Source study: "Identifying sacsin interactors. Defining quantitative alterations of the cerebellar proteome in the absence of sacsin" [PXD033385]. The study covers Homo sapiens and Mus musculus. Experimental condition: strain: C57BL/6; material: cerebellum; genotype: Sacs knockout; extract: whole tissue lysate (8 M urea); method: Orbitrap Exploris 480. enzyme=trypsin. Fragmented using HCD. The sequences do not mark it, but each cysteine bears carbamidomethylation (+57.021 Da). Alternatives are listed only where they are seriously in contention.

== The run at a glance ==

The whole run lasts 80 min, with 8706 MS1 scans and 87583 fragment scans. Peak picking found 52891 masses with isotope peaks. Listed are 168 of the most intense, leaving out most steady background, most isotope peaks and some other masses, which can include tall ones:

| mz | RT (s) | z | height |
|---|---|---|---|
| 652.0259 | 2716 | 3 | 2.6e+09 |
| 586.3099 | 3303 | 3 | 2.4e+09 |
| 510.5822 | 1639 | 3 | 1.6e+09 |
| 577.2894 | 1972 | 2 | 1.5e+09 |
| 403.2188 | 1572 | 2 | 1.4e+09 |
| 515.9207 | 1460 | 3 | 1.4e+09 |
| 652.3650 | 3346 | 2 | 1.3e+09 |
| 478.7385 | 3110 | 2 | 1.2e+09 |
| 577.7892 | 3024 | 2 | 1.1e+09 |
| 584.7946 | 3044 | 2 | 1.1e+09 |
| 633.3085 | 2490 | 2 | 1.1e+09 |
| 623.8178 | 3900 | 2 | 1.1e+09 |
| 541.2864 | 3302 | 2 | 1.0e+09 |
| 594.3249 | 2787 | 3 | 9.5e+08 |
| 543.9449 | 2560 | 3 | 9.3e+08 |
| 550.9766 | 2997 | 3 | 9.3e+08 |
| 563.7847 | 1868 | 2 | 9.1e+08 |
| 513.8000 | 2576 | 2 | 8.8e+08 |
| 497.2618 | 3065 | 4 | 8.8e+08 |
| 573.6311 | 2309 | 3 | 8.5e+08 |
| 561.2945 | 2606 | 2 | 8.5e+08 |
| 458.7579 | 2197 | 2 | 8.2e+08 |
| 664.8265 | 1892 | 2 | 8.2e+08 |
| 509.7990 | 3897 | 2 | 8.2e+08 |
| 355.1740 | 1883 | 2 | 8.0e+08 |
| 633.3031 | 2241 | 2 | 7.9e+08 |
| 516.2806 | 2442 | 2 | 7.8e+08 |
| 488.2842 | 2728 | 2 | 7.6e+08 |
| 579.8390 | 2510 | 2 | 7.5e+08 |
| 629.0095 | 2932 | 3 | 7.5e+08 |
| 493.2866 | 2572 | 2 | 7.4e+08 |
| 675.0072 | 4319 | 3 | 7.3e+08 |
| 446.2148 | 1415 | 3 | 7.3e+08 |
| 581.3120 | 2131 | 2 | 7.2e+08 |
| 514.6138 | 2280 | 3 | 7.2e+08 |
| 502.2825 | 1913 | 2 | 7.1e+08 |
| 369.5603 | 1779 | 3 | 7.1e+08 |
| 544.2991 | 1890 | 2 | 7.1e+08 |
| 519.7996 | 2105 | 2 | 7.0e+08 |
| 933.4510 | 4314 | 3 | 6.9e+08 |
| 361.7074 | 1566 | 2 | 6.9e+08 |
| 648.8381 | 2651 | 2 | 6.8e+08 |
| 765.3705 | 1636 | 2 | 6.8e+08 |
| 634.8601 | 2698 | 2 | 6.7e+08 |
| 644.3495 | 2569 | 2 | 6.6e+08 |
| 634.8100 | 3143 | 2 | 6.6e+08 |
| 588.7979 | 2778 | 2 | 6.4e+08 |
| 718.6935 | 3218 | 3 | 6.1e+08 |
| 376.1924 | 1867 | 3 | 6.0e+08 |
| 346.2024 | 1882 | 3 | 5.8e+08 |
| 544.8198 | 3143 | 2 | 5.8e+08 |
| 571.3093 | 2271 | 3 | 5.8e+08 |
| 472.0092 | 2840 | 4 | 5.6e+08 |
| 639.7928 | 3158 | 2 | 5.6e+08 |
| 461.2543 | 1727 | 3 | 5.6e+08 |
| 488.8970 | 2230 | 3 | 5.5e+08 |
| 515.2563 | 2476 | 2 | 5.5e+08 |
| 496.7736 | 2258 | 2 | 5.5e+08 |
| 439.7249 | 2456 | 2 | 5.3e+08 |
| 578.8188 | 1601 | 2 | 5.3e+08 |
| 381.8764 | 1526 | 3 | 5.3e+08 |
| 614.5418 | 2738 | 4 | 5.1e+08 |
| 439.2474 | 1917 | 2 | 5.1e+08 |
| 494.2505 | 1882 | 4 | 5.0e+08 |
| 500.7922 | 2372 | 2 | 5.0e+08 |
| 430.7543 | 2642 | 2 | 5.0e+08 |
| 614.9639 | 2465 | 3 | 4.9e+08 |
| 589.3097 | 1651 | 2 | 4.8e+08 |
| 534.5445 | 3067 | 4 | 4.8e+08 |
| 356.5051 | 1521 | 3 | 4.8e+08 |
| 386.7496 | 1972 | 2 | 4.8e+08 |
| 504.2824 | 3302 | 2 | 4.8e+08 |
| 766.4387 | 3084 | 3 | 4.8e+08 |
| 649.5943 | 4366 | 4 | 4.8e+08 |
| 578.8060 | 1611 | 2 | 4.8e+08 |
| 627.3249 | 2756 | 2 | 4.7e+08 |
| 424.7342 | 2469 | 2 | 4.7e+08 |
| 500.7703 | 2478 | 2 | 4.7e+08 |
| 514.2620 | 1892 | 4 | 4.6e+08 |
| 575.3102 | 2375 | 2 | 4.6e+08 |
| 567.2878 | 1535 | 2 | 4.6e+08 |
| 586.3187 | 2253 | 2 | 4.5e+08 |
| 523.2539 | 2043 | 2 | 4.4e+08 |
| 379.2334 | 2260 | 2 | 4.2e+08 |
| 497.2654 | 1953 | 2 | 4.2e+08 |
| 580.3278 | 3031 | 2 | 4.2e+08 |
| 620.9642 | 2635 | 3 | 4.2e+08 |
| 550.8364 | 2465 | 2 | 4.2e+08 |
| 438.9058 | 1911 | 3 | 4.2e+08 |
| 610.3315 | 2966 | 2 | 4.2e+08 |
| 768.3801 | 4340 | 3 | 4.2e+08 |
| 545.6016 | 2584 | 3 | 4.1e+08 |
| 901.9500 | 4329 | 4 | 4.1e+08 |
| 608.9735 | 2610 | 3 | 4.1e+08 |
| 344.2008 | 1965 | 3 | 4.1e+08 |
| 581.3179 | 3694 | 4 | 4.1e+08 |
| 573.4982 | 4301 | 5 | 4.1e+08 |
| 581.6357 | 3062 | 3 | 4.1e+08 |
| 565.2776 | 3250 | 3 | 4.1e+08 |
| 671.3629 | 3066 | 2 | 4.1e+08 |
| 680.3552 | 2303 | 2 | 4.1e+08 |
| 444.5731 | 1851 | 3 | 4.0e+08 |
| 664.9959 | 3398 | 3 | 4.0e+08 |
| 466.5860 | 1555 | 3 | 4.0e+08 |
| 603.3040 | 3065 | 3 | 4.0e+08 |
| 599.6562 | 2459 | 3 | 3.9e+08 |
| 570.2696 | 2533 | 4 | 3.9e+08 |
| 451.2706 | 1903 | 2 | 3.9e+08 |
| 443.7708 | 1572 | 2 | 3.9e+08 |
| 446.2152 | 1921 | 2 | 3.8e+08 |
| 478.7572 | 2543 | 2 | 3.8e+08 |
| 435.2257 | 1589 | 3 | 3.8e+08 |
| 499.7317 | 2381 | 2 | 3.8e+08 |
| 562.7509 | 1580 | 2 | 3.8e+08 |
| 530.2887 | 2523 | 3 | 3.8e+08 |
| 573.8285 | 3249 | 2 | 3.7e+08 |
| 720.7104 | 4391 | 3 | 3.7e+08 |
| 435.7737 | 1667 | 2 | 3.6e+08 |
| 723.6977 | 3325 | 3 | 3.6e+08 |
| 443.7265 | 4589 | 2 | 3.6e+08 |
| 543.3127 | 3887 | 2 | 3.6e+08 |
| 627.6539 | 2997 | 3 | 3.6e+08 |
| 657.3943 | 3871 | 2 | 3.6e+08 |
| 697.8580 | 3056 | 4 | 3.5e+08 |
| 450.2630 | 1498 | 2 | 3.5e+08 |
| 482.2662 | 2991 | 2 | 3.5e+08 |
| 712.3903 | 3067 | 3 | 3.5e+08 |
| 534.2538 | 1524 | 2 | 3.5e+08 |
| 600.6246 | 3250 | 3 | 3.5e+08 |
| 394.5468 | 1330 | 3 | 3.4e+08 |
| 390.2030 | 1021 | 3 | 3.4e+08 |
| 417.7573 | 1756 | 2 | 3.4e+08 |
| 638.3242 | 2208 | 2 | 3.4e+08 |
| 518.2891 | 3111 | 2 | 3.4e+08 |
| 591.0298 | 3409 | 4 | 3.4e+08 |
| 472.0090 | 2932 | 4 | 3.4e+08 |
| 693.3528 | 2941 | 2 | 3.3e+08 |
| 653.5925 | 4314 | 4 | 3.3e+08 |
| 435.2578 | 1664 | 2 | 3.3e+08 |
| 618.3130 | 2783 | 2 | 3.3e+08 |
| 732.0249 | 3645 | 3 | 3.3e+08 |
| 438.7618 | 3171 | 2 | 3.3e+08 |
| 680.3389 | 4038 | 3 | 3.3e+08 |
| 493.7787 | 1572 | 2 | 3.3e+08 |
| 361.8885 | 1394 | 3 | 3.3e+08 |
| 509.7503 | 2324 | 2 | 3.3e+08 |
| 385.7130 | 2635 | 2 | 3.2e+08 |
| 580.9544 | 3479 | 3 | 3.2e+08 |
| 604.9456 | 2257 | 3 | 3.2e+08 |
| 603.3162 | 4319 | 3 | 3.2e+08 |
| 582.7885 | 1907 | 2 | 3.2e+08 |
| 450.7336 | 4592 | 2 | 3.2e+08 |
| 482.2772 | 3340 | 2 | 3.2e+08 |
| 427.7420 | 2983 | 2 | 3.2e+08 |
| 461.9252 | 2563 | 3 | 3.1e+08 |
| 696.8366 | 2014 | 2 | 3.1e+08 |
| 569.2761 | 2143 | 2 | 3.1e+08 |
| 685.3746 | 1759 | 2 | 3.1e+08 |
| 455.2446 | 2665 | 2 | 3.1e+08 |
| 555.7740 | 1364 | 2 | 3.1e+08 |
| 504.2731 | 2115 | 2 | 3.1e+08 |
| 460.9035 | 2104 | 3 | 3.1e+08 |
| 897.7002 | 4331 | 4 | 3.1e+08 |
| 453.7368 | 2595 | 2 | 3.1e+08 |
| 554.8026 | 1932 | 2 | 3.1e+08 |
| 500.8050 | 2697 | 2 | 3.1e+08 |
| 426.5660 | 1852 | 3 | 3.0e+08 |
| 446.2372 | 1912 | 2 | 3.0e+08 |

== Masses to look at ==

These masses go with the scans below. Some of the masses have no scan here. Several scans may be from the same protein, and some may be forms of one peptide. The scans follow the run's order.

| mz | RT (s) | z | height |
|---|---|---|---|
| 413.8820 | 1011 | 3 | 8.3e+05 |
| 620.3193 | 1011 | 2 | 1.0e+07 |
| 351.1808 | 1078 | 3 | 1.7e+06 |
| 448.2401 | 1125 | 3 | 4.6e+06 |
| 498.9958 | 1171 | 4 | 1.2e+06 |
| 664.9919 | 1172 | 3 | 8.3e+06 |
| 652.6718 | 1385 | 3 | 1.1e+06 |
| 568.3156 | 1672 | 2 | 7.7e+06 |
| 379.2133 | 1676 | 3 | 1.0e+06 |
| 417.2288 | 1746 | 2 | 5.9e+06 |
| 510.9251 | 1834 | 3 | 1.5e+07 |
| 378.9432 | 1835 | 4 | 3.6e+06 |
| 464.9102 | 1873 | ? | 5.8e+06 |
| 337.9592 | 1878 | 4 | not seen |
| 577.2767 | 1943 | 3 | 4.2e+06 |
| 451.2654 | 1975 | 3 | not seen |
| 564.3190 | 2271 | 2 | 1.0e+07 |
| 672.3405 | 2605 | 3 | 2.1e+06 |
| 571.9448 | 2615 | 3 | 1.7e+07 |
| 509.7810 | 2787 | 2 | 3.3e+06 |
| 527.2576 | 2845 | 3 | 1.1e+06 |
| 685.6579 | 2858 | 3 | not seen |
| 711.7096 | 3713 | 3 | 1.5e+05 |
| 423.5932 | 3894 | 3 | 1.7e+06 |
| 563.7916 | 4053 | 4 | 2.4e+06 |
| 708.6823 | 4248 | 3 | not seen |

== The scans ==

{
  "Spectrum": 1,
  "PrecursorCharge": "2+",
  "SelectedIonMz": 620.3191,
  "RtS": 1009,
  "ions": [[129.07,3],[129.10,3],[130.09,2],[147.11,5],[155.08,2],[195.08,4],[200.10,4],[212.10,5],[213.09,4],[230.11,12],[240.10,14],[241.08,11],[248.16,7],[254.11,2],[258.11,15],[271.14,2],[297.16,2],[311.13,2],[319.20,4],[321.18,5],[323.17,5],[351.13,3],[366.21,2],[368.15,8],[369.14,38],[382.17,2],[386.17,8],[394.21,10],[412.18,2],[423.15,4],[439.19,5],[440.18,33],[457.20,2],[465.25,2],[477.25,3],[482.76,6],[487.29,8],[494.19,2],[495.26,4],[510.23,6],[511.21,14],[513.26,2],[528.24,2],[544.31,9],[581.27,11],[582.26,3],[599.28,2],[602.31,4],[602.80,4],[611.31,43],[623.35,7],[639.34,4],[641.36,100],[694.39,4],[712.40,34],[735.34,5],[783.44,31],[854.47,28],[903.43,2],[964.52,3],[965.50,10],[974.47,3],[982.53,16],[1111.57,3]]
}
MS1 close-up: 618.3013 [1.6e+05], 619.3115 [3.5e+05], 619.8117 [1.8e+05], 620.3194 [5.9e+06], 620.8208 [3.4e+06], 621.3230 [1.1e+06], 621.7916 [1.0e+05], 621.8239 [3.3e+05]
Candidates:
1) QEQAAAPGPAATK (confident, 99%)
Ions assigned: y1 = 147.11, y2 = 248.16, y3 = 319.20, y5 = 487.29, y6 = 544.31, y7 = 641.36, y7++ = 321.18, y8 = 712.40, y9 = 783.44, y10 = 854.47, y11 = 982.53, y12 = 1111.57, b2 = 258.11, b3 = 386.17, b4 = 457.20, b5 = 528.24, b6 = 599.28, y1-H2O = 129.10, y1-NH3 = 130.09, y7-H2O = 623.35, y8-H2O = 694.39, y11-H2O = 964.52, y11-NH3 = 965.50, y11-H2O++ = 482.76, b2-H2O = 240.10, b2-NH3 = 241.08, b3-H2O = 368.15, b3-NH3 = 369.14, b4-H2O = 439.19, b4-NH3 = 440.18, b5-H2O = 510.23, b5-NH3 = 511.21, b6-H2O = 581.27, b8-H2O = 735.34, b10-H2O = 903.43, b11-H2O = 974.47, a2 = 230.11, precursor-H2O++ = 611.31, internal PG = 155.08, internal QA = 200.10, internal QAA = 271.14, internal AAPG = 297.16, internal APGP = 323.17, internal PGPAA = 394.21, internal PGPAAT = 495.26

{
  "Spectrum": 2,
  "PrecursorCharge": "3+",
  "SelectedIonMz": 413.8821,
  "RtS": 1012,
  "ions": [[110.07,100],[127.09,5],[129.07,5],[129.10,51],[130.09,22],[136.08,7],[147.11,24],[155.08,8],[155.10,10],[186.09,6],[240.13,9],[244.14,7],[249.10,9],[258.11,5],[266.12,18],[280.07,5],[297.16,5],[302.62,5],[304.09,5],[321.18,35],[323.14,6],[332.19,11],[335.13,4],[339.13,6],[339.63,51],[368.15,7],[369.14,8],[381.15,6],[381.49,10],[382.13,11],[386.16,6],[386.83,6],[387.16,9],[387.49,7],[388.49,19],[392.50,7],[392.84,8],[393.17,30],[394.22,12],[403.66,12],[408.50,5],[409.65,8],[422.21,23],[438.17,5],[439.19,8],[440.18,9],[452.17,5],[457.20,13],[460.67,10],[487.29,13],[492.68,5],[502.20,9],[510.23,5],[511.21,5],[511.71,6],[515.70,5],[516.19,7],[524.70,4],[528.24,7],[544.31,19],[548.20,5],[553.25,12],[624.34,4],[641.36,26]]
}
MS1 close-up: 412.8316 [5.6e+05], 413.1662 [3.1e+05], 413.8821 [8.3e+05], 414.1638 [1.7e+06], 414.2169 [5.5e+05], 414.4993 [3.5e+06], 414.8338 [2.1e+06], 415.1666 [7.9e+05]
The same neutral mass as scan 1, at another charge and at about the same time. Recurring here: scan 1's b3, b4, b5, y1, y5, y6, y7 and y7++.
Candidates:
1) QEQAAAPGPAATK (confident, 99%)
Ions assigned: y1 = 147.11, y5 = 487.29, y5++ = 244.14, y6 = 544.31, y7 = 641.36, y7++ = 321.18, b2 = 258.11, b3 = 386.16, b4 = 457.20, b5 = 528.24, y1-H2O = 129.10, y1-NH3 = 130.09, y7-NH3 = 624.34, b3-NH3 = 369.14, b4-NH3 = 440.18, b5-H2O = 510.23, b5-NH3 = 511.21, internal AAP = 240.13, internal AAPG = 297.16

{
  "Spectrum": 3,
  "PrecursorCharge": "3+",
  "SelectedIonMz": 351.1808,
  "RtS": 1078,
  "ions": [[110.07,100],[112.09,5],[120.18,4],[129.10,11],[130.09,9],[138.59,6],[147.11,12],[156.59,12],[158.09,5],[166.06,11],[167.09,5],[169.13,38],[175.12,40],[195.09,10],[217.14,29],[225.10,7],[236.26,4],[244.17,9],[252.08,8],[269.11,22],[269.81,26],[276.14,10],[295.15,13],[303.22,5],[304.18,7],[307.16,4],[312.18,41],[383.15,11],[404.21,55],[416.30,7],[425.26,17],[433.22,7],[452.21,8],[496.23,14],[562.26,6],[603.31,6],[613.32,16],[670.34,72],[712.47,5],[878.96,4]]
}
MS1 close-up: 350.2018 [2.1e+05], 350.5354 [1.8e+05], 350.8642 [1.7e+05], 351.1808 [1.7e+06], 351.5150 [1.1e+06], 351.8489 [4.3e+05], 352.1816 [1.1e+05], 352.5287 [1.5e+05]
Candidates:
1) IMHGGMIHR (confident, 99%)
Ions assigned: y1 = 175.12, y2 = 312.18, y2++ = 156.59, y3 = 425.26, y5 = 613.32, y5++ = 307.16, y6 = 670.34, y7++ = 404.21, y7+++ = 269.81, b5 = 496.23, y1-NH3 = 158.09, y2-NH3 = 295.15, a2 = 217.14, internal HG-CO = 167.09, internal HG = 195.09, internal MH = 269.11, internal MHGG = 383.15, imm(H) = 110.07, imm(R-NH3) = 112.09

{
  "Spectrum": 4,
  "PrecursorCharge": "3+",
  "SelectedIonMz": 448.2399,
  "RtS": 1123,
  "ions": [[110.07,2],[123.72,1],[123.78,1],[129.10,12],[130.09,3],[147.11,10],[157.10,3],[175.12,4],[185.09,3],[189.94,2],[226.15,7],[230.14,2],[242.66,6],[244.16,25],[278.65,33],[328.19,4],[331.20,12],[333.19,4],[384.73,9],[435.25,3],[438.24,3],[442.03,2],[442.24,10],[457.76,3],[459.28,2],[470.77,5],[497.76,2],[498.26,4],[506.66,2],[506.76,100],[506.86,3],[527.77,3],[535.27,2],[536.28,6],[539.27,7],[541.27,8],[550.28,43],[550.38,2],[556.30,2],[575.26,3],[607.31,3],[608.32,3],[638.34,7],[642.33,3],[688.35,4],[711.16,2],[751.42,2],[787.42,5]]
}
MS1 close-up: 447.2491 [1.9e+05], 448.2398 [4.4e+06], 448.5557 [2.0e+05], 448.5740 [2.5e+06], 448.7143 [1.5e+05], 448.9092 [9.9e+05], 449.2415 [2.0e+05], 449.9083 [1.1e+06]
Candidates:
1) RRAGDVLEDSPK (confident, 99%)
Ions assigned: y1 = 147.11, y2 = 244.16, y3 = 331.20, y5 = 575.26, y6 = 688.35, y7 = 787.42, b5 = 556.30, b5++ = 278.65, b6++ = 328.19, b7++ = 384.73, b9++ = 506.76, b10++ = 550.28, y1-H2O = 129.10, y1-NH3 = 130.09, y2-H2O = 226.15, y3-H2O++ = 157.10, b5-NH3 = 539.27, b6-NH3 = 638.34, b7-NH3 = 751.42, b9-H2O++ = 497.76, b9-NH3++ = 498.26, b10-H2O++ = 541.27, precursor-H2O+++ = 442.24, internal SP = 185.09

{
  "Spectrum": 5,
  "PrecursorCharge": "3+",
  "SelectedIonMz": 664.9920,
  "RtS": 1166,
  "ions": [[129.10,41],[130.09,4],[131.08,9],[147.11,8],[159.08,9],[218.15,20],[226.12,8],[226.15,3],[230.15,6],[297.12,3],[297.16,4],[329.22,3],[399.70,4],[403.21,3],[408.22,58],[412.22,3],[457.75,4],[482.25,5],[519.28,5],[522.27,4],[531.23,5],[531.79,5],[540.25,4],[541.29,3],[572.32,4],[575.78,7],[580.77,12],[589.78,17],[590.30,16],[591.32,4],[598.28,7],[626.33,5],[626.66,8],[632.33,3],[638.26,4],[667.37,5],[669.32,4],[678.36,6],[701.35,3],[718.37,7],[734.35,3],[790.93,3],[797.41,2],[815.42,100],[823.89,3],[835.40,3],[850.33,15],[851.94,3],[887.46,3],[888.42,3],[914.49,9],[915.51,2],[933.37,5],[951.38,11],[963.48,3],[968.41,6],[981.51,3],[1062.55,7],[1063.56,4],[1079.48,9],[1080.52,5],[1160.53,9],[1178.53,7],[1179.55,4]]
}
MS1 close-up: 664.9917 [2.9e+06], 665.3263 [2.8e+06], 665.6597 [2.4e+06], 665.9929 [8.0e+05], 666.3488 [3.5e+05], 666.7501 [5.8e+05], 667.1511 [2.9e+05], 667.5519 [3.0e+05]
Candidates:
1) SASS[Phospho]PKPDTKVPQATAEAK (fairly confident, 85%)
2) SAS[Phospho]SPKPDTKVPQATAEAK (doubtful, 15%)
These differ only in where the modification sits.
Ions assigned (top candidate): y1 = 147.11, y2 = 218.15, y5 = 519.28, y7 = 718.37, y8 = 815.42, y8++ = 408.22, y9 = 914.49, y9++ = 457.75, y11++ = 572.32, y13++ = 678.36, y15++ = 790.93, b2 = 159.08, b6 = 638.26, b8 = 850.33, b9 = 951.38, b10 = 1079.48, b11 = 1178.53, b11++ = 589.78, b16++ = 823.89, b17++ = 888.42, y1-H2O = 129.10, y1-NH3 = 130.09, y7-NH3 = 701.35, y8-H2O = 797.41, y8-NH3++ = 399.70, b9-H2O = 933.37, b10-H3PO4 = 981.51, b10-H2O++ = 531.23, b11-H2O = 1160.53, b11-H2O++ = 580.77, a2 = 131.08, precursor-H3PO4+++ = 632.33, internal PQ = 226.12, internal PK = 226.15, internal TK = 230.15, internal PQA = 297.16, internal TKV = 329.22, internal PQATAE = 598.28, internal PKPDTK = 667.37

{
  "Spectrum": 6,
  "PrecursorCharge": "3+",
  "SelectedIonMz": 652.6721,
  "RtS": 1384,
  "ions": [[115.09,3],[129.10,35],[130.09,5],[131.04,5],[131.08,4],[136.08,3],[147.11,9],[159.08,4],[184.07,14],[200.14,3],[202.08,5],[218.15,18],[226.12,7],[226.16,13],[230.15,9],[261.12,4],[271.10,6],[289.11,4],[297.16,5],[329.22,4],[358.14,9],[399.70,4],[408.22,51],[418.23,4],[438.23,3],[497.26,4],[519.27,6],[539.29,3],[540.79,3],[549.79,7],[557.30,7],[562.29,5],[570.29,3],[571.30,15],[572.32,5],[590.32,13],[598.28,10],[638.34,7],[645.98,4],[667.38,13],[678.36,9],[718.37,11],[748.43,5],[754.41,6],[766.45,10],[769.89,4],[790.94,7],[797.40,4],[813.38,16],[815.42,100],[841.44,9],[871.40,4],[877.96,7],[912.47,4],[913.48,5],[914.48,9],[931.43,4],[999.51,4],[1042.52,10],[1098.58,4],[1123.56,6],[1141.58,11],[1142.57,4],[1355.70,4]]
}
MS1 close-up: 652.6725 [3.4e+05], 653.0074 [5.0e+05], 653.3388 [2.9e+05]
Against scan 5, the neutral mass is about 36.96 Da lighter. Recurring here: scan 5's y5, y7, y8, y8++, y9, y11++, y13++ and y15++. Moved by the same mass, divided by the ion's charge: that scan's b8 to 813.38, b10 to 1042.52, b11 to 1141.58, b11++ to 571.30.
Candidates:
1) [Carbamyl]-SASSPKPDTKVPQATAEAK (fairly confident, 90%)
Ions assigned: y1 = 147.11, y2 = 218.15, y4 = 418.23, y5 = 519.27, y6 = 590.32, y7 = 718.37, y8 = 815.42, y8++ = 408.22, y9 = 914.48, y11++ = 572.32, y13 = 1355.70, y13++ = 678.36, y15++ = 790.94, y17++ = 877.96, y18++ = 913.48, b1 = 131.04, b2 = 202.08, b3 = 289.11, b8 = 813.38, b10 = 1042.52, b11 = 1141.58, b11++ = 571.30, b15++ = 769.89, y1-H2O = 129.10, y1-NH3 = 130.09, y2-H2O = 200.14, y8-H2O = 797.40, y8-NH3++ = 399.70, b2-H2O = 184.07, b3-H2O = 271.10, b4-H2O = 358.14, b11-H2O = 1123.56, b11-H2O++ = 562.29, a3 = 261.12, internal AS-CO = 131.08, internal AS = 159.08, internal PQ = 226.12, internal PK = 226.16, internal TK = 230.15, internal PQA = 297.16, internal TKV = 329.22, internal PQATAE = 598.28, internal PKPDTK = 667.38

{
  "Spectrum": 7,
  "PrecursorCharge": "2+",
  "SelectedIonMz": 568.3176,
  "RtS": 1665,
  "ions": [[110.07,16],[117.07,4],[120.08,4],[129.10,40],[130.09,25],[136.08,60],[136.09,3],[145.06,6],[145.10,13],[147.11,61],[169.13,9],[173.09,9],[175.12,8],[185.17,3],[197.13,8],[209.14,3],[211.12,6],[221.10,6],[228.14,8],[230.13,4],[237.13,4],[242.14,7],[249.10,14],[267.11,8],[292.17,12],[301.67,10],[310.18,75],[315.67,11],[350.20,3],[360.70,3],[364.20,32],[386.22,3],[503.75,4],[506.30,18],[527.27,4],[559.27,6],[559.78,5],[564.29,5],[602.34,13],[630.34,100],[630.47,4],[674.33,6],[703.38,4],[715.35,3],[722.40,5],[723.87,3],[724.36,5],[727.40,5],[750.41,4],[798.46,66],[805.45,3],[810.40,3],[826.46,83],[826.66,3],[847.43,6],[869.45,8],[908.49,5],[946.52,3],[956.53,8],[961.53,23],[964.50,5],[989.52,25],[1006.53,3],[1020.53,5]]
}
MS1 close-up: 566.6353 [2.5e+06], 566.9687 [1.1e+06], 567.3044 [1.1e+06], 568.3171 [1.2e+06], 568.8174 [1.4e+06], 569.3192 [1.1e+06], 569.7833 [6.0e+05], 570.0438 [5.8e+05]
Candidates:
1) ARASPFPVYK (confident, 99%)
Ions assigned: y1 = 147.11, y2 = 310.18, y4 = 506.30, y8 = 908.49, b4 = 386.22, b5++ = 242.14, b6 = 630.34, b6++ = 315.67, b7++ = 364.20, b8 = 826.46, b9 = 989.52, y1-H2O = 129.10, y1-NH3 = 130.09, y2-H2O = 292.17, b2-NH3 = 211.12, a6 = 602.34, a8 = 798.46, a9 = 961.53, internal PV-CO = 169.13, internal PV = 197.13, imm(F) = 120.08, imm(Y) = 136.08

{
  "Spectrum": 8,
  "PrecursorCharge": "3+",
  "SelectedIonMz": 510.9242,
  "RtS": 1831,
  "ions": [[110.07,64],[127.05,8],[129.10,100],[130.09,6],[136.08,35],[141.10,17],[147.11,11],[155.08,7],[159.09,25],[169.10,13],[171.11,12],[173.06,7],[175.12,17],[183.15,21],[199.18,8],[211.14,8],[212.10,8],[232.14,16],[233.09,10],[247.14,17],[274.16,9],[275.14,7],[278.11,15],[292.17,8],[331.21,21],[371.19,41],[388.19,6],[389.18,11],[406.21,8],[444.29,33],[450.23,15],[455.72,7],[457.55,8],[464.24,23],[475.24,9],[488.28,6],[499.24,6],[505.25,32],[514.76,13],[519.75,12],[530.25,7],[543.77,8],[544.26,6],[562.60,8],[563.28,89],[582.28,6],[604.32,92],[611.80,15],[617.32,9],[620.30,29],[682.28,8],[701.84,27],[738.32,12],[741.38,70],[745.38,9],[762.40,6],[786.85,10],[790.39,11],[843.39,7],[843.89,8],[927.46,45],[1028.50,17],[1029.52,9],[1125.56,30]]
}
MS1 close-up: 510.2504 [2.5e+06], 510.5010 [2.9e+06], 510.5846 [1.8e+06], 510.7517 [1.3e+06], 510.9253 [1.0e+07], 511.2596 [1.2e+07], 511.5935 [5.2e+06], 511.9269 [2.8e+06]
Candidates:
1) KYNPTWHCIVGR (confident, 99%)
Ions assigned: y1 = 175.12, y2 = 232.14, y3 = 331.21, y4 = 444.29, y5 = 604.32, y6 = 741.38, y6++ = 371.19, y8 = 1028.50, y8++ = 514.76, y9 = 1125.56, y9++ = 563.28, y10++ = 620.30, y11++ = 701.84, b2 = 292.17, b3 = 406.21, b6 = 790.39, b7 = 927.46, y7-NH3++ = 455.72, y10-NH3++ = 611.80, b2-H2O = 274.16, b2-NH3 = 275.14, b3-H2O = 388.19, b3-NH3 = 389.18, a6 = 762.40, precursor-NH3+++ = 505.25, internal NP = 212.10, internal YN = 278.11, imm(H) = 110.07, imm(Y) = 136.08, imm(W) = 159.09

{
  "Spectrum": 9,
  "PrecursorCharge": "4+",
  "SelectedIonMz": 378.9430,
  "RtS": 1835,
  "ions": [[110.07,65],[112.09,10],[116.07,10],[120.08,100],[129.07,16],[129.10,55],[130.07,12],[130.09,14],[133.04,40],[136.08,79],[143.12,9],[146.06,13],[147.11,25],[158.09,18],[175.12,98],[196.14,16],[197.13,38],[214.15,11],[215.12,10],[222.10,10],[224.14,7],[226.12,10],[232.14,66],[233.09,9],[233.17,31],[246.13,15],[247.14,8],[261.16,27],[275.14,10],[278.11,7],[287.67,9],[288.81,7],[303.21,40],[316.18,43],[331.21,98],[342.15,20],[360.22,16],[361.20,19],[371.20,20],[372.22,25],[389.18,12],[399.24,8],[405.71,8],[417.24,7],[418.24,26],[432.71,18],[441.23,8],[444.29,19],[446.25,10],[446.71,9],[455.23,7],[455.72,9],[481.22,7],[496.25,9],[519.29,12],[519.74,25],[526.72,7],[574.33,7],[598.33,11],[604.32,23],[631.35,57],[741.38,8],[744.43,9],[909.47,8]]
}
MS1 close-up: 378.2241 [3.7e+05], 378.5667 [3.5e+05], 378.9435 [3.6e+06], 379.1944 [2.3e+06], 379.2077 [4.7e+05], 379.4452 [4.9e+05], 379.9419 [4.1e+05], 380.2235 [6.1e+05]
Against scan 8, this peptide measures about 18.01 Da lighter. Shared peaks include that scan's y1, y2, y3, y4, y5 and y6.
Candidates:
1) KYNPT[Dehydrated]WHCIVGR (fairly confident, 85%)
2) something else (doubtful, 15%)
Ions assigned: y1 = 175.12, y2 = 232.14, y3 = 331.21, y4 = 444.29, y5 = 604.32, y6 = 741.38, b7++ = 455.23, y1-NH3 = 158.09, y2-NH3 = 215.12, y7-NH3++ = 455.72, b2-NH3 = 275.14, b3-NH3 = 389.18, b7-NH3++ = 446.71, b8-NH3++ = 526.72, internal NPT[Dehydrated]W = 481.22, imm(H) = 110.07, imm(R-NH3) = 112.09, imm(C(cam)) = 133.04, imm(Y) = 136.08

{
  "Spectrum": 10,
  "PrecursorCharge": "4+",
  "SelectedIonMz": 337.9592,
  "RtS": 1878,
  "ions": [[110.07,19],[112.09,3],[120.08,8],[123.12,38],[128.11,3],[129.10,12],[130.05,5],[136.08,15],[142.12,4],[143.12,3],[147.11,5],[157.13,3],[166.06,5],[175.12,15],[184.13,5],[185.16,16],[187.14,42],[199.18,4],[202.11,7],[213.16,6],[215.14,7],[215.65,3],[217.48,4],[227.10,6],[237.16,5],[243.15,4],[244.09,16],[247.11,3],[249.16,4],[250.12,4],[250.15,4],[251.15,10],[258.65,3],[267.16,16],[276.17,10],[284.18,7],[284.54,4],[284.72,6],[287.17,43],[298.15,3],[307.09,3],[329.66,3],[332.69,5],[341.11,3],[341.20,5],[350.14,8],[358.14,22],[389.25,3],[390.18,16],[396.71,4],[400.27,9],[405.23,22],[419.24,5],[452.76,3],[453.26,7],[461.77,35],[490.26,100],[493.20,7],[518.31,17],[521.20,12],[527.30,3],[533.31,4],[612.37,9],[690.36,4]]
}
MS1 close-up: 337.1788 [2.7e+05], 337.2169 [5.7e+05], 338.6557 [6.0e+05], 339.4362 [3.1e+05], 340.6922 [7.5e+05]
Candidates:
1) TLVLLGAHGVGRR (confident, 99%)
Ions assigned: y1 = 175.12, y6++ = 341.20, y8++ = 405.23, y9++ = 461.77, y10++ = 518.31, b2 = 215.14, y5-NH3 = 527.30, y6-NH3++ = 332.69, y8-NH3++ = 396.71, y9-NH3++ = 453.26, a2 = 187.14, imm(H) = 110.07, imm(R-NH3) = 112.09

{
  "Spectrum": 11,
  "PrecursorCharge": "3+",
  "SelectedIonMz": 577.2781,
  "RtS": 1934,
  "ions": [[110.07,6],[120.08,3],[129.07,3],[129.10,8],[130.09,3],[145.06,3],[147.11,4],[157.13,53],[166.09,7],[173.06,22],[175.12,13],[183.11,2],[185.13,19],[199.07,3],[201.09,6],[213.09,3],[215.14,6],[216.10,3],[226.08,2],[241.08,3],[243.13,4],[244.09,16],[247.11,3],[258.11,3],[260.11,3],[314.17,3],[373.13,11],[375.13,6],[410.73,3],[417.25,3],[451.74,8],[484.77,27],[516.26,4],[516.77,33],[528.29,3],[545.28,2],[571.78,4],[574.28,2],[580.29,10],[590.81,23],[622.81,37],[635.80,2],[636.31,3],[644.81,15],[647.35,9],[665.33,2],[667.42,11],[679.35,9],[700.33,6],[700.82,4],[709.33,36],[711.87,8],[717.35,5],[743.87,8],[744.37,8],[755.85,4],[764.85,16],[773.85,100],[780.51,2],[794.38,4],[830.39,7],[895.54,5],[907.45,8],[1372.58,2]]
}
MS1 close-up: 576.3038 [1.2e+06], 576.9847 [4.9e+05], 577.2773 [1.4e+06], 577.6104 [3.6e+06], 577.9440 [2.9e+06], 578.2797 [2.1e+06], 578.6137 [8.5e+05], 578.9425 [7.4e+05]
Candidates:
1) DGAELPDPDRM[Oxidation]VVSGR (confident, 99%)
Ions assigned: y1 = 175.12, y7++ = 410.73, y9++ = 516.77, y10++ = 574.28, y11++ = 622.81, y12++ = 679.35, y13++ = 743.87, b2 = 173.06, b3 = 244.09, b4 = 373.13, y9-CH4SO++ = 484.77, y11-CH4SO++ = 590.81, y12-CH4SO++ = 647.35, y13-CH4SO++ = 711.87, b3-H2O = 226.08, a2 = 145.06, a3 = 216.10, internal GAE = 258.11, internal AEL = 314.17, y13++ isotope = 744.37

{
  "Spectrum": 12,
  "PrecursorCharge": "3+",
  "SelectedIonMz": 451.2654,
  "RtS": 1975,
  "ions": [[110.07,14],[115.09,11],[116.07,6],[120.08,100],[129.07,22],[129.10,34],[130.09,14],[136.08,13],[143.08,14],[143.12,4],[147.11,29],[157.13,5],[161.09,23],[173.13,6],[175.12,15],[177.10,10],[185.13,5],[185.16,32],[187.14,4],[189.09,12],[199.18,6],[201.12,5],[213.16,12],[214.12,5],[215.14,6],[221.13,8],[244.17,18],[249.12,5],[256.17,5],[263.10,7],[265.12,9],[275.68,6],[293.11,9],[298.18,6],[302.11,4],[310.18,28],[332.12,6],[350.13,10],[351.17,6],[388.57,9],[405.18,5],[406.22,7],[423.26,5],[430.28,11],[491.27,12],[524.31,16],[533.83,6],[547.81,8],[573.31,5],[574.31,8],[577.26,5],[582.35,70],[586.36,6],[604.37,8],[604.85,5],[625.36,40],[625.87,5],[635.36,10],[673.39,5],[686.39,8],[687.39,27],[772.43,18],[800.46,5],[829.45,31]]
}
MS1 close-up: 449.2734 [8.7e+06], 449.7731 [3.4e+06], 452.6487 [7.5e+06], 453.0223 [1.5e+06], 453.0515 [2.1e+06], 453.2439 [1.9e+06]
Candidates:
1) TSPGRGPLGVALAR (fairly confident, 90%)
Ions assigned: y1 = 175.12, y4 = 430.28, y6 = 586.36, y11++ = 533.83, y12++ = 582.35, y12+++ = 388.57, y13++ = 625.87, b2 = 189.09, a2 = 161.09
Further peaks fit a co-eluting peptide: AGFTTIYK [z=2] - b2 = 129.07, y1 = 147.11, y2 = 310.18, y3 = 423.26, y4 = 524.31, y5 = 625.36, y6 = 772.43, y7 = 829.45

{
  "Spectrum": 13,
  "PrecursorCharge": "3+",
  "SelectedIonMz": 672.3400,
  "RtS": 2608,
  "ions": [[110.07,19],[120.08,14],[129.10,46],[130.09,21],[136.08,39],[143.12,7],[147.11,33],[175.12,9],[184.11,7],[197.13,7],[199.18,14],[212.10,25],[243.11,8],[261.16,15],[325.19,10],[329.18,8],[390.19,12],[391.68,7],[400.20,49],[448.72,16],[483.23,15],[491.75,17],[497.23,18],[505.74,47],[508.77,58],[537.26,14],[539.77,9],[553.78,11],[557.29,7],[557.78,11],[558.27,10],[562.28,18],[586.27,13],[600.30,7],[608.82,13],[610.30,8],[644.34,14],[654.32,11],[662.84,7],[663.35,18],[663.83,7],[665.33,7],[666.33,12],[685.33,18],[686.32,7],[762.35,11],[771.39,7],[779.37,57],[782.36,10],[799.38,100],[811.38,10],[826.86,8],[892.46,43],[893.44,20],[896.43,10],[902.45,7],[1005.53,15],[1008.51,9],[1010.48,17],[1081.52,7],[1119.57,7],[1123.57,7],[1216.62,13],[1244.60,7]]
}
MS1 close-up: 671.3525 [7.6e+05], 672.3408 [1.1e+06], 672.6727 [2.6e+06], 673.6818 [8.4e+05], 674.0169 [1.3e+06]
Candidates:
1) HRYEVNPNLINQFENK (confident, 99%)
Ions assigned: y1 = 147.11, y2 = 261.16, y4 = 537.26, y5 = 665.33, y6 = 779.37, y6++ = 390.19, y7 = 892.46, y8 = 1005.53, y9 = 1119.57, y10 = 1216.62, y10++ = 608.82, b4 = 586.27, b5 = 685.33, b6 = 799.38, b6++ = 400.20, b7 = 896.43, b7++ = 448.72, b8 = 1010.48, b8++ = 505.74, b9 = 1123.57, b9++ = 562.28, y1-H2O = 129.10, y1-NH3 = 130.09, y6-NH3 = 762.35, y10-NH3++ = 600.30, y13-NH3++ = 771.39, b6-NH3 = 782.36, b6-NH3++ = 391.68, b8-NH3++ = 497.23, a4 = 558.27, precursor-H2O+++ = 666.33, internal NP-CO = 184.11, internal NP = 212.10, internal NQ = 243.11, internal PNL = 325.19, imm(H) = 110.07, imm(F) = 120.08, imm(Y) = 136.08

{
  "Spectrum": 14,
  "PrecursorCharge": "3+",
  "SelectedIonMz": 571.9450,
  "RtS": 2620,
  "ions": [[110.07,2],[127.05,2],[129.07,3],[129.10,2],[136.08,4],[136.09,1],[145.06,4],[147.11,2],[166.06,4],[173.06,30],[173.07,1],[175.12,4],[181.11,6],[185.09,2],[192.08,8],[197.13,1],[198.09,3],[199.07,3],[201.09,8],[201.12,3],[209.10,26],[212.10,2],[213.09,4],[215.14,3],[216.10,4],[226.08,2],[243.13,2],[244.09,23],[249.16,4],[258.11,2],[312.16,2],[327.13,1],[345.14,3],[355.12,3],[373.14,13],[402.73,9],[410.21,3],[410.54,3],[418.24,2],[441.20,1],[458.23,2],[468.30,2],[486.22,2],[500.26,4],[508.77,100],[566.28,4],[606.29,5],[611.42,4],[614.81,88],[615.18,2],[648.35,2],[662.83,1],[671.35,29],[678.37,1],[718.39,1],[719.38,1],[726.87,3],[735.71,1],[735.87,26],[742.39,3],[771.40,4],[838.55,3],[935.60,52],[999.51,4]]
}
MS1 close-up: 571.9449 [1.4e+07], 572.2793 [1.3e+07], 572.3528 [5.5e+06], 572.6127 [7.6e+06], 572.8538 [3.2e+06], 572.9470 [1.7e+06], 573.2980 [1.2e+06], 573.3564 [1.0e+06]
Relative to scan 11, the neutral mass is about 16.00 Da lighter. Recurring here: that scan's b2, b3, b4 and y1. Moved by the same mass, divided by the ion's charge: that scan's y7++ to 402.73, y9++ to 508.77, y10++ to 566.28, y11++ to 614.81, y12++ to 671.35.
Candidates:
1) DGAELPDPDRMVVSGR (confident, 99%)
Ions assigned: y1 = 175.12, y4 = 418.24, y6 = 648.35, y7++ = 402.73, y9++ = 508.77, y10++ = 566.28, y11++ = 614.81, y12++ = 671.35, y13++ = 735.87, y14++ = 771.40, b2 = 173.06, b3 = 244.09, b4 = 373.14, b5 = 486.22, y9-NH3 = 999.51, y9-NH3++ = 500.26, y11-NH3++ = 606.29, y12-NH3++ = 662.83, y13-H2O++ = 726.87, b3-H2O = 226.08, b4-H2O = 355.12, a2 = 145.06, a3 = 216.10, a4 = 345.14, a5 = 458.23, internal GA = 129.07, internal PD-CO = 185.09, internal AE = 201.09, internal PD = 213.09, internal EL-CO = 215.14, internal EL = 243.13, internal GAE = 258.11

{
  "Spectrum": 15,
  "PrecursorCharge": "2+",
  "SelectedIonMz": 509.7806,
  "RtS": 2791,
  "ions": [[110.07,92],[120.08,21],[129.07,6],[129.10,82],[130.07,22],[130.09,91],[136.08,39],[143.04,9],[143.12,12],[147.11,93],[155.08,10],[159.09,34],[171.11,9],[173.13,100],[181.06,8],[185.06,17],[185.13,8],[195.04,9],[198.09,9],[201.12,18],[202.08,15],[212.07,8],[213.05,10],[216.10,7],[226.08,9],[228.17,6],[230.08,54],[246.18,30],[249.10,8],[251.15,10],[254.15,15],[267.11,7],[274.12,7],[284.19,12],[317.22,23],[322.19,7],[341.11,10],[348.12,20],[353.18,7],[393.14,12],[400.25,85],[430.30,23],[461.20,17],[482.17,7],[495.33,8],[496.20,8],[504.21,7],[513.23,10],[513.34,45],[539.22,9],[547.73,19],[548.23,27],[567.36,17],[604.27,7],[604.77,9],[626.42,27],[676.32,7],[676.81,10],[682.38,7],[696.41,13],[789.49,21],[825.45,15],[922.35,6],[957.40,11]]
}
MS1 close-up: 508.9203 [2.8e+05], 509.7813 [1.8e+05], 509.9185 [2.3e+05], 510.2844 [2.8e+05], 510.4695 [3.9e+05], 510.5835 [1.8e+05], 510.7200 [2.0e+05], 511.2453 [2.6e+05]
Candidates:
1) DNYLLPGVK (confident, 99%)
Ions assigned: y1 = 147.11, y2 = 246.18, y4 = 400.25, y5 = 513.34, y6 = 626.42, y7 = 789.49, b2 = 230.08, b3 = 393.14, y1-H2O = 129.10, y1-NH3 = 130.09, y2-H2O = 228.17, b2-H2O = 212.07, b2-NH3 = 213.05, a2 = 202.08, internal PGV = 254.15, imm(Y) = 136.08
Further peaks fit a co-eluting peptide: SLTNDWEDHLAVK [z=3] - b2 = 201.12, y3 = 317.22, y4 = 430.30, y5 = 567.36, y6 = 682.38

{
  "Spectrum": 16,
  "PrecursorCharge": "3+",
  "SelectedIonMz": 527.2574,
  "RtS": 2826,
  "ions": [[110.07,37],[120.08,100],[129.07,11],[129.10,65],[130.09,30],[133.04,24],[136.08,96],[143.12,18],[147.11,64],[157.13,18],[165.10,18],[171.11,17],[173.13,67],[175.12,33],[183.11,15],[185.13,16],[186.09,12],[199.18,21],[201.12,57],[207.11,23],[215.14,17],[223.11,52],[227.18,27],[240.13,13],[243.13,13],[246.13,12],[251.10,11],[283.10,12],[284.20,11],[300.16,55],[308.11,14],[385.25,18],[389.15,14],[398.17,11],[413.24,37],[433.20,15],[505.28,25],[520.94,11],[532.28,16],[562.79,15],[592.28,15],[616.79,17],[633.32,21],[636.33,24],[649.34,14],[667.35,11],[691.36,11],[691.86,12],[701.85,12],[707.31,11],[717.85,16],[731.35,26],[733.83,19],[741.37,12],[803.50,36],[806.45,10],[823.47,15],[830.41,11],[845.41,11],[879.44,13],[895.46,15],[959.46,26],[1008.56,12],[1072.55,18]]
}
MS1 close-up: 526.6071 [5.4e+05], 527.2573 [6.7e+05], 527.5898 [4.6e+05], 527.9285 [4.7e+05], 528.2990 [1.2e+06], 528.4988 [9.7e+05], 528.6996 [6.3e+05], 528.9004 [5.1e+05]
Candidates:
1) ISFCLDIHNM[Oxidation]SVK (confident, 99%)
Ions assigned: y1 = 147.11, y6 = 731.35, y8 = 959.46, y9 = 1072.55, y10++ = 616.79, y12++ = 733.83, b2 = 201.12, y1-H2O = 129.10, y1-NH3 = 130.09, y6-CH4SO = 667.35, y8-CH4SO = 895.46, b2-H2O = 183.11, a2 = 173.13, imm(H) = 110.07, imm(F) = 120.08, imm(C(cam)) = 133.04

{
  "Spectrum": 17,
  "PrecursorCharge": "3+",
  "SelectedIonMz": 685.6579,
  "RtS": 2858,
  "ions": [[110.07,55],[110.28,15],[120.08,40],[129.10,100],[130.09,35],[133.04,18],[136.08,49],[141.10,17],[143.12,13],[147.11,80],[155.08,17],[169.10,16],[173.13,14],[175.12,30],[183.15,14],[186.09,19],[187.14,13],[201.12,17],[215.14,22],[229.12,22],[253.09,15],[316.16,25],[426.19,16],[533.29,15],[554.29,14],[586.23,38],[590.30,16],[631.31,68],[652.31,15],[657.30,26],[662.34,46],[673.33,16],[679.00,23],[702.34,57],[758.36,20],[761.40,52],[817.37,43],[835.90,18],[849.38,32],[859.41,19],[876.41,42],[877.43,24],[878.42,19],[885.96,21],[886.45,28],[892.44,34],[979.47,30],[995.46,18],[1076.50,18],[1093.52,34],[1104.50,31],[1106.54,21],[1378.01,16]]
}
Candidates:
1) KISSASDCINSMVEGSELK (fairly confident, 90%)
Ions assigned: y1 = 147.11, y5 = 533.29, y6 = 662.34, y7 = 761.40, y8 = 892.44, y9 = 979.47, y10 = 1093.52, b8 = 849.38, b10 = 1076.50, y1-H2O = 129.10, y1-NH3 = 130.09, imm(C(cam)) = 133.04

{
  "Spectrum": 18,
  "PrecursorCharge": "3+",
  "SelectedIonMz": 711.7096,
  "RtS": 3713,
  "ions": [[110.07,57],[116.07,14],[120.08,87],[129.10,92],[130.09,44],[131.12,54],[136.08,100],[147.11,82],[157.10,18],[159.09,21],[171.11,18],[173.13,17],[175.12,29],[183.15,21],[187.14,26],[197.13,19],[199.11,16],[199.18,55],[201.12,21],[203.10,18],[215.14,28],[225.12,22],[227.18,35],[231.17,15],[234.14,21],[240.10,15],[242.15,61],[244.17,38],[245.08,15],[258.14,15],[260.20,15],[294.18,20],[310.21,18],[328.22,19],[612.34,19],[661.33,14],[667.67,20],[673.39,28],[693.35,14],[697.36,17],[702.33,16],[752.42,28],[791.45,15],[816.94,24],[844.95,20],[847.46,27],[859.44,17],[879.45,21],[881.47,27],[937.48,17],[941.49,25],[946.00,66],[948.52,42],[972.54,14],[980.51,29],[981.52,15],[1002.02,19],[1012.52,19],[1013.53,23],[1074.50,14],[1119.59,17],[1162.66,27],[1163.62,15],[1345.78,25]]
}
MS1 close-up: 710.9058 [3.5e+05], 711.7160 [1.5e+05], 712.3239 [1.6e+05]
Candidates:
1) LQEEEGTPFTAIREASLLK at M+1 (fairly confident, 90%)
Ions assigned: y1 = 147.11, y2 = 260.20, y3++ = 187.14, y12 = 1345.78, y12++ = 673.39, y14++ = 752.42, y15++ = 816.94, y16++ = 881.47, y17++ = 946.00, b2 = 242.15, y1-H2O = 129.10, y1-NH3 = 130.09, y17-NH3++ = 937.48, b2-NH3 = 225.12, imm(F) = 120.08

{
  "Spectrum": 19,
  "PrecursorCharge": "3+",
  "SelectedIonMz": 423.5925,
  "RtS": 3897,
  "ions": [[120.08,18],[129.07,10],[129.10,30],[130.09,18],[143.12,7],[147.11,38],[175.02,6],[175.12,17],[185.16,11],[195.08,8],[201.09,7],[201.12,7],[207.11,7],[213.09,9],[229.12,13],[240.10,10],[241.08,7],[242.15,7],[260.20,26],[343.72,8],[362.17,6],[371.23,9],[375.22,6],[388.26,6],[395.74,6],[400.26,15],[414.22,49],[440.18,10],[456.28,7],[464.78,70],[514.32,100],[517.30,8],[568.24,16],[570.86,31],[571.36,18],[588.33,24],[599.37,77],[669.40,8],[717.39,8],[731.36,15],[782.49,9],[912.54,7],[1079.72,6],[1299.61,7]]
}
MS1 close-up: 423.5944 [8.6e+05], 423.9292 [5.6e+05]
Candidates:
1) AGLVELLLRER (confident, 98%)
Ions assigned: y1 = 175.12, y5++ = 343.72, y6++ = 400.26, y7++ = 464.78, y8++ = 514.32, y9++ = 570.86, y10++ = 599.37, b2 = 129.07, b3 = 242.15, y5-NH3 = 669.40, y6-NH3 = 782.49, internal VE-CO = 201.12, internal VE = 229.12

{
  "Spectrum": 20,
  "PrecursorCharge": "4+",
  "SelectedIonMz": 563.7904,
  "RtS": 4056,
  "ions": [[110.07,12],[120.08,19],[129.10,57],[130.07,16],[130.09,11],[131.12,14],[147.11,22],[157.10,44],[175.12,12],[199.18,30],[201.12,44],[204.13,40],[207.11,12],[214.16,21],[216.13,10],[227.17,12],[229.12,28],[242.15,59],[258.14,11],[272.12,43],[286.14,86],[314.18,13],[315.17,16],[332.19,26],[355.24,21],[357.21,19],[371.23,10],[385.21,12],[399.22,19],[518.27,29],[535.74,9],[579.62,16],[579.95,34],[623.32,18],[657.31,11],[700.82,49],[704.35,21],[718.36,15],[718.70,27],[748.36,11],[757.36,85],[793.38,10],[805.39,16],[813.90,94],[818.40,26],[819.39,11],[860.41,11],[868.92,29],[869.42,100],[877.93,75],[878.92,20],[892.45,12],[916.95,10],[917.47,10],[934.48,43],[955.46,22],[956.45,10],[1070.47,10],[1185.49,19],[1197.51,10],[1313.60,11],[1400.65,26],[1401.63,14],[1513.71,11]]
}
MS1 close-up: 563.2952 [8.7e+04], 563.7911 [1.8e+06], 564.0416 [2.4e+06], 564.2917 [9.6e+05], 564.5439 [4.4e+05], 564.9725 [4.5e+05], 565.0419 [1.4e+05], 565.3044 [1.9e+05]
Candidates:
1) VGDIIQIISKDDHNWWQGK (confident, 99%)
Ions assigned: y1 = 147.11, y2 = 204.13, y3 = 332.19, y4 = 518.27, y5 = 704.35, y6 = 818.40, y7 = 955.46, y8 = 1070.47, y8++ = 535.74, y9 = 1185.49, y10 = 1313.60, y10++ = 657.31, y11 = 1400.65, y11++ = 700.82, y12 = 1513.71, y12++ = 757.36, y13++ = 813.90, y14++ = 877.93, y15++ = 934.48, y15+++ = 623.32, y18+++ = 718.36, b2 = 157.10, b3 = 272.12, b4 = 385.21, y1-NH3 = 130.09, y3-H2O = 314.18, y3-NH3 = 315.17, y12-H2O++ = 748.36, y13-NH3++ = 805.39, y14-H2O++ = 868.92, y14-NH3++ = 869.42, a2 = 129.10, a4 = 357.21, internal II-CO = 199.18, internal IS = 201.12, internal IQ-CO = 214.16, internal SK = 216.13, internal II = 227.17, internal DI = 229.12, internal IQ = 242.15, internal GDI = 286.14, internal IIQ = 355.24, internal GDII = 399.22, imm(H) = 110.07, y18+++ isotope = 718.70

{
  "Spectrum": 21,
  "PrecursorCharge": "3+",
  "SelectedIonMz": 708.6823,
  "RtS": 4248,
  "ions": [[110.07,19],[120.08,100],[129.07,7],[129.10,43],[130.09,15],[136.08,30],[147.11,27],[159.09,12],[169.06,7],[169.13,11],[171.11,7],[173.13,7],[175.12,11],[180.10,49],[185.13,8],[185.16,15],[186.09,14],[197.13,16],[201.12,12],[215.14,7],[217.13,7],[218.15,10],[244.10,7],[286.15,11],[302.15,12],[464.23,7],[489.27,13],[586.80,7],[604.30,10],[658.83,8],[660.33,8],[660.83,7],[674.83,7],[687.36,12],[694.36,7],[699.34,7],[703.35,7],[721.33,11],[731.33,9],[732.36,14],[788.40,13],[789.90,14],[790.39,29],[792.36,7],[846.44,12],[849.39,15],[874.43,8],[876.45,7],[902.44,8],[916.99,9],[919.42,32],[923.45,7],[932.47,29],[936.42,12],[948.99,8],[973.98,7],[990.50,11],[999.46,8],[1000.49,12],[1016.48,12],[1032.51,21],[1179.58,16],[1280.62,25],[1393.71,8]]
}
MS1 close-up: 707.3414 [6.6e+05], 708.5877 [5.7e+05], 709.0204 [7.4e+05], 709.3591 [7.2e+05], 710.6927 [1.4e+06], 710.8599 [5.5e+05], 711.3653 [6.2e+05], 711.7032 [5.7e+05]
Candidates:
1) LM[Oxidation]GDLGQLTFLEWDARDK (confident, 99%)
Ions assigned: y1 = 147.11, y4 = 489.27, y5 = 604.30, y6 = 790.39, y7 = 919.42, y8 = 1032.51, y9 = 1179.58, y10 = 1280.62, y11 = 1393.71, y13++ = 789.90, y14++ = 846.44, y16++ = 932.47, b7 = 731.33, y1-H2O = 129.10, y1-NH3 = 130.09, b2-CH4SO = 197.13, b16-NH3++ = 923.45, a7 = 703.35, internal LG = 171.11, internal GQ = 186.09, internal LT = 215.14, imm(F) = 120.08, imm(W) = 159.09

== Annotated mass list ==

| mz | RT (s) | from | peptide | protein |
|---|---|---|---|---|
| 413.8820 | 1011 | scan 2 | QEQAAAPGPAATK | Cend1 |
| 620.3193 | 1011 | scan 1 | QEQAAAPGPAATK | Cend1 |
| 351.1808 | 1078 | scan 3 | IMHGGMIHR | Cask |
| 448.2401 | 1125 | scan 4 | RRAGDVLEDSPK | Hdgf |
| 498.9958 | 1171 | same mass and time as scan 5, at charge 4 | SASS[Phospho]PKPDTKVPQATAEAK (site uncertain) | Cend1 |
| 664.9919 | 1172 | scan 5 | SASS[Phospho]PKPDTKVPQATAEAK (site uncertain) | Cend1 |
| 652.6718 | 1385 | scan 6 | [Carbamyl]-SASSPKPDTKVPQATAEAK | Cend1 |
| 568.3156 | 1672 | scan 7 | ARASPFPVYK | Cntn1 |
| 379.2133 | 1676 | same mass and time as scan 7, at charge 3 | ARASPFPVYK | Cntn1 |
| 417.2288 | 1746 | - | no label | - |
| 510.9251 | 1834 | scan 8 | KYNPTWHCIVGR | Dynll2 (or a close relative) |
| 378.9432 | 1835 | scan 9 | KYNPT[Dehydrated]WHCIVGR | Dynll2 (or a close relative) |
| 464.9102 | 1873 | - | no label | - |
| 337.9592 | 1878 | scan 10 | TLVLLGAHGVGRR | Cask |
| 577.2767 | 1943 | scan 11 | DGAELPDPDRM[Oxidation]VVSGR | Cadm2 |
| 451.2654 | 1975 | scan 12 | TSPGRGPLGVALAR | Plcl2 |
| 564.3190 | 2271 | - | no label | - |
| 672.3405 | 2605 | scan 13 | HRYEVNPNLINQFENK | Ctps2 |
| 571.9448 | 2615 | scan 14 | DGAELPDPDRMVVSGR | Cadm2 |
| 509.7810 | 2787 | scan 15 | DNYLLPGVK | Grm3 |
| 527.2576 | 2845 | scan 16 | ISFCLDIHNM[Oxidation]SVK | Psmd3 |
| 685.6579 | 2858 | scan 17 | KISSASDCINSMVEGSELK | Plcl2 |
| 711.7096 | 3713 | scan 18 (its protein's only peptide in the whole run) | LQEEEGTPFTAIREASLLK at M+1 | Cdk14 (rests on one peptide) |
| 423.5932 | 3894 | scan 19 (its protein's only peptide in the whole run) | AGLVELLLRER | Sntb2 (rests on one peptide) |
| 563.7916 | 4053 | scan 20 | VGDIIQIISKDDHNWWQGK | Cask |
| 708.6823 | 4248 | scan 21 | LM[Oxidation]GDLGQLTFLEWDARDK | Ndufa9 |

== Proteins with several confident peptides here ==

- Scans 1, 2, 5 and 6: 2 peptides of Cell cycle exit and neuronal differentiation protein 1 (Cend1, Q9JKC6). These scans cover residues 7-25 and 49-61 of its 149 residues.
- Scans 3, 10 and 20: 3 peptides of Peripheral plasma membrane protein CASK (Cask, O70589). These scans cover residues 518-526, 642-660 and 741-753 of its 926 residues.
- Scans 12 and 17: 2 peptides of Inactive phospholipase C-like protein 2 (Plcl2, Q8K394). These scans cover residues 71-84 and 133-151 of its 1128 residues.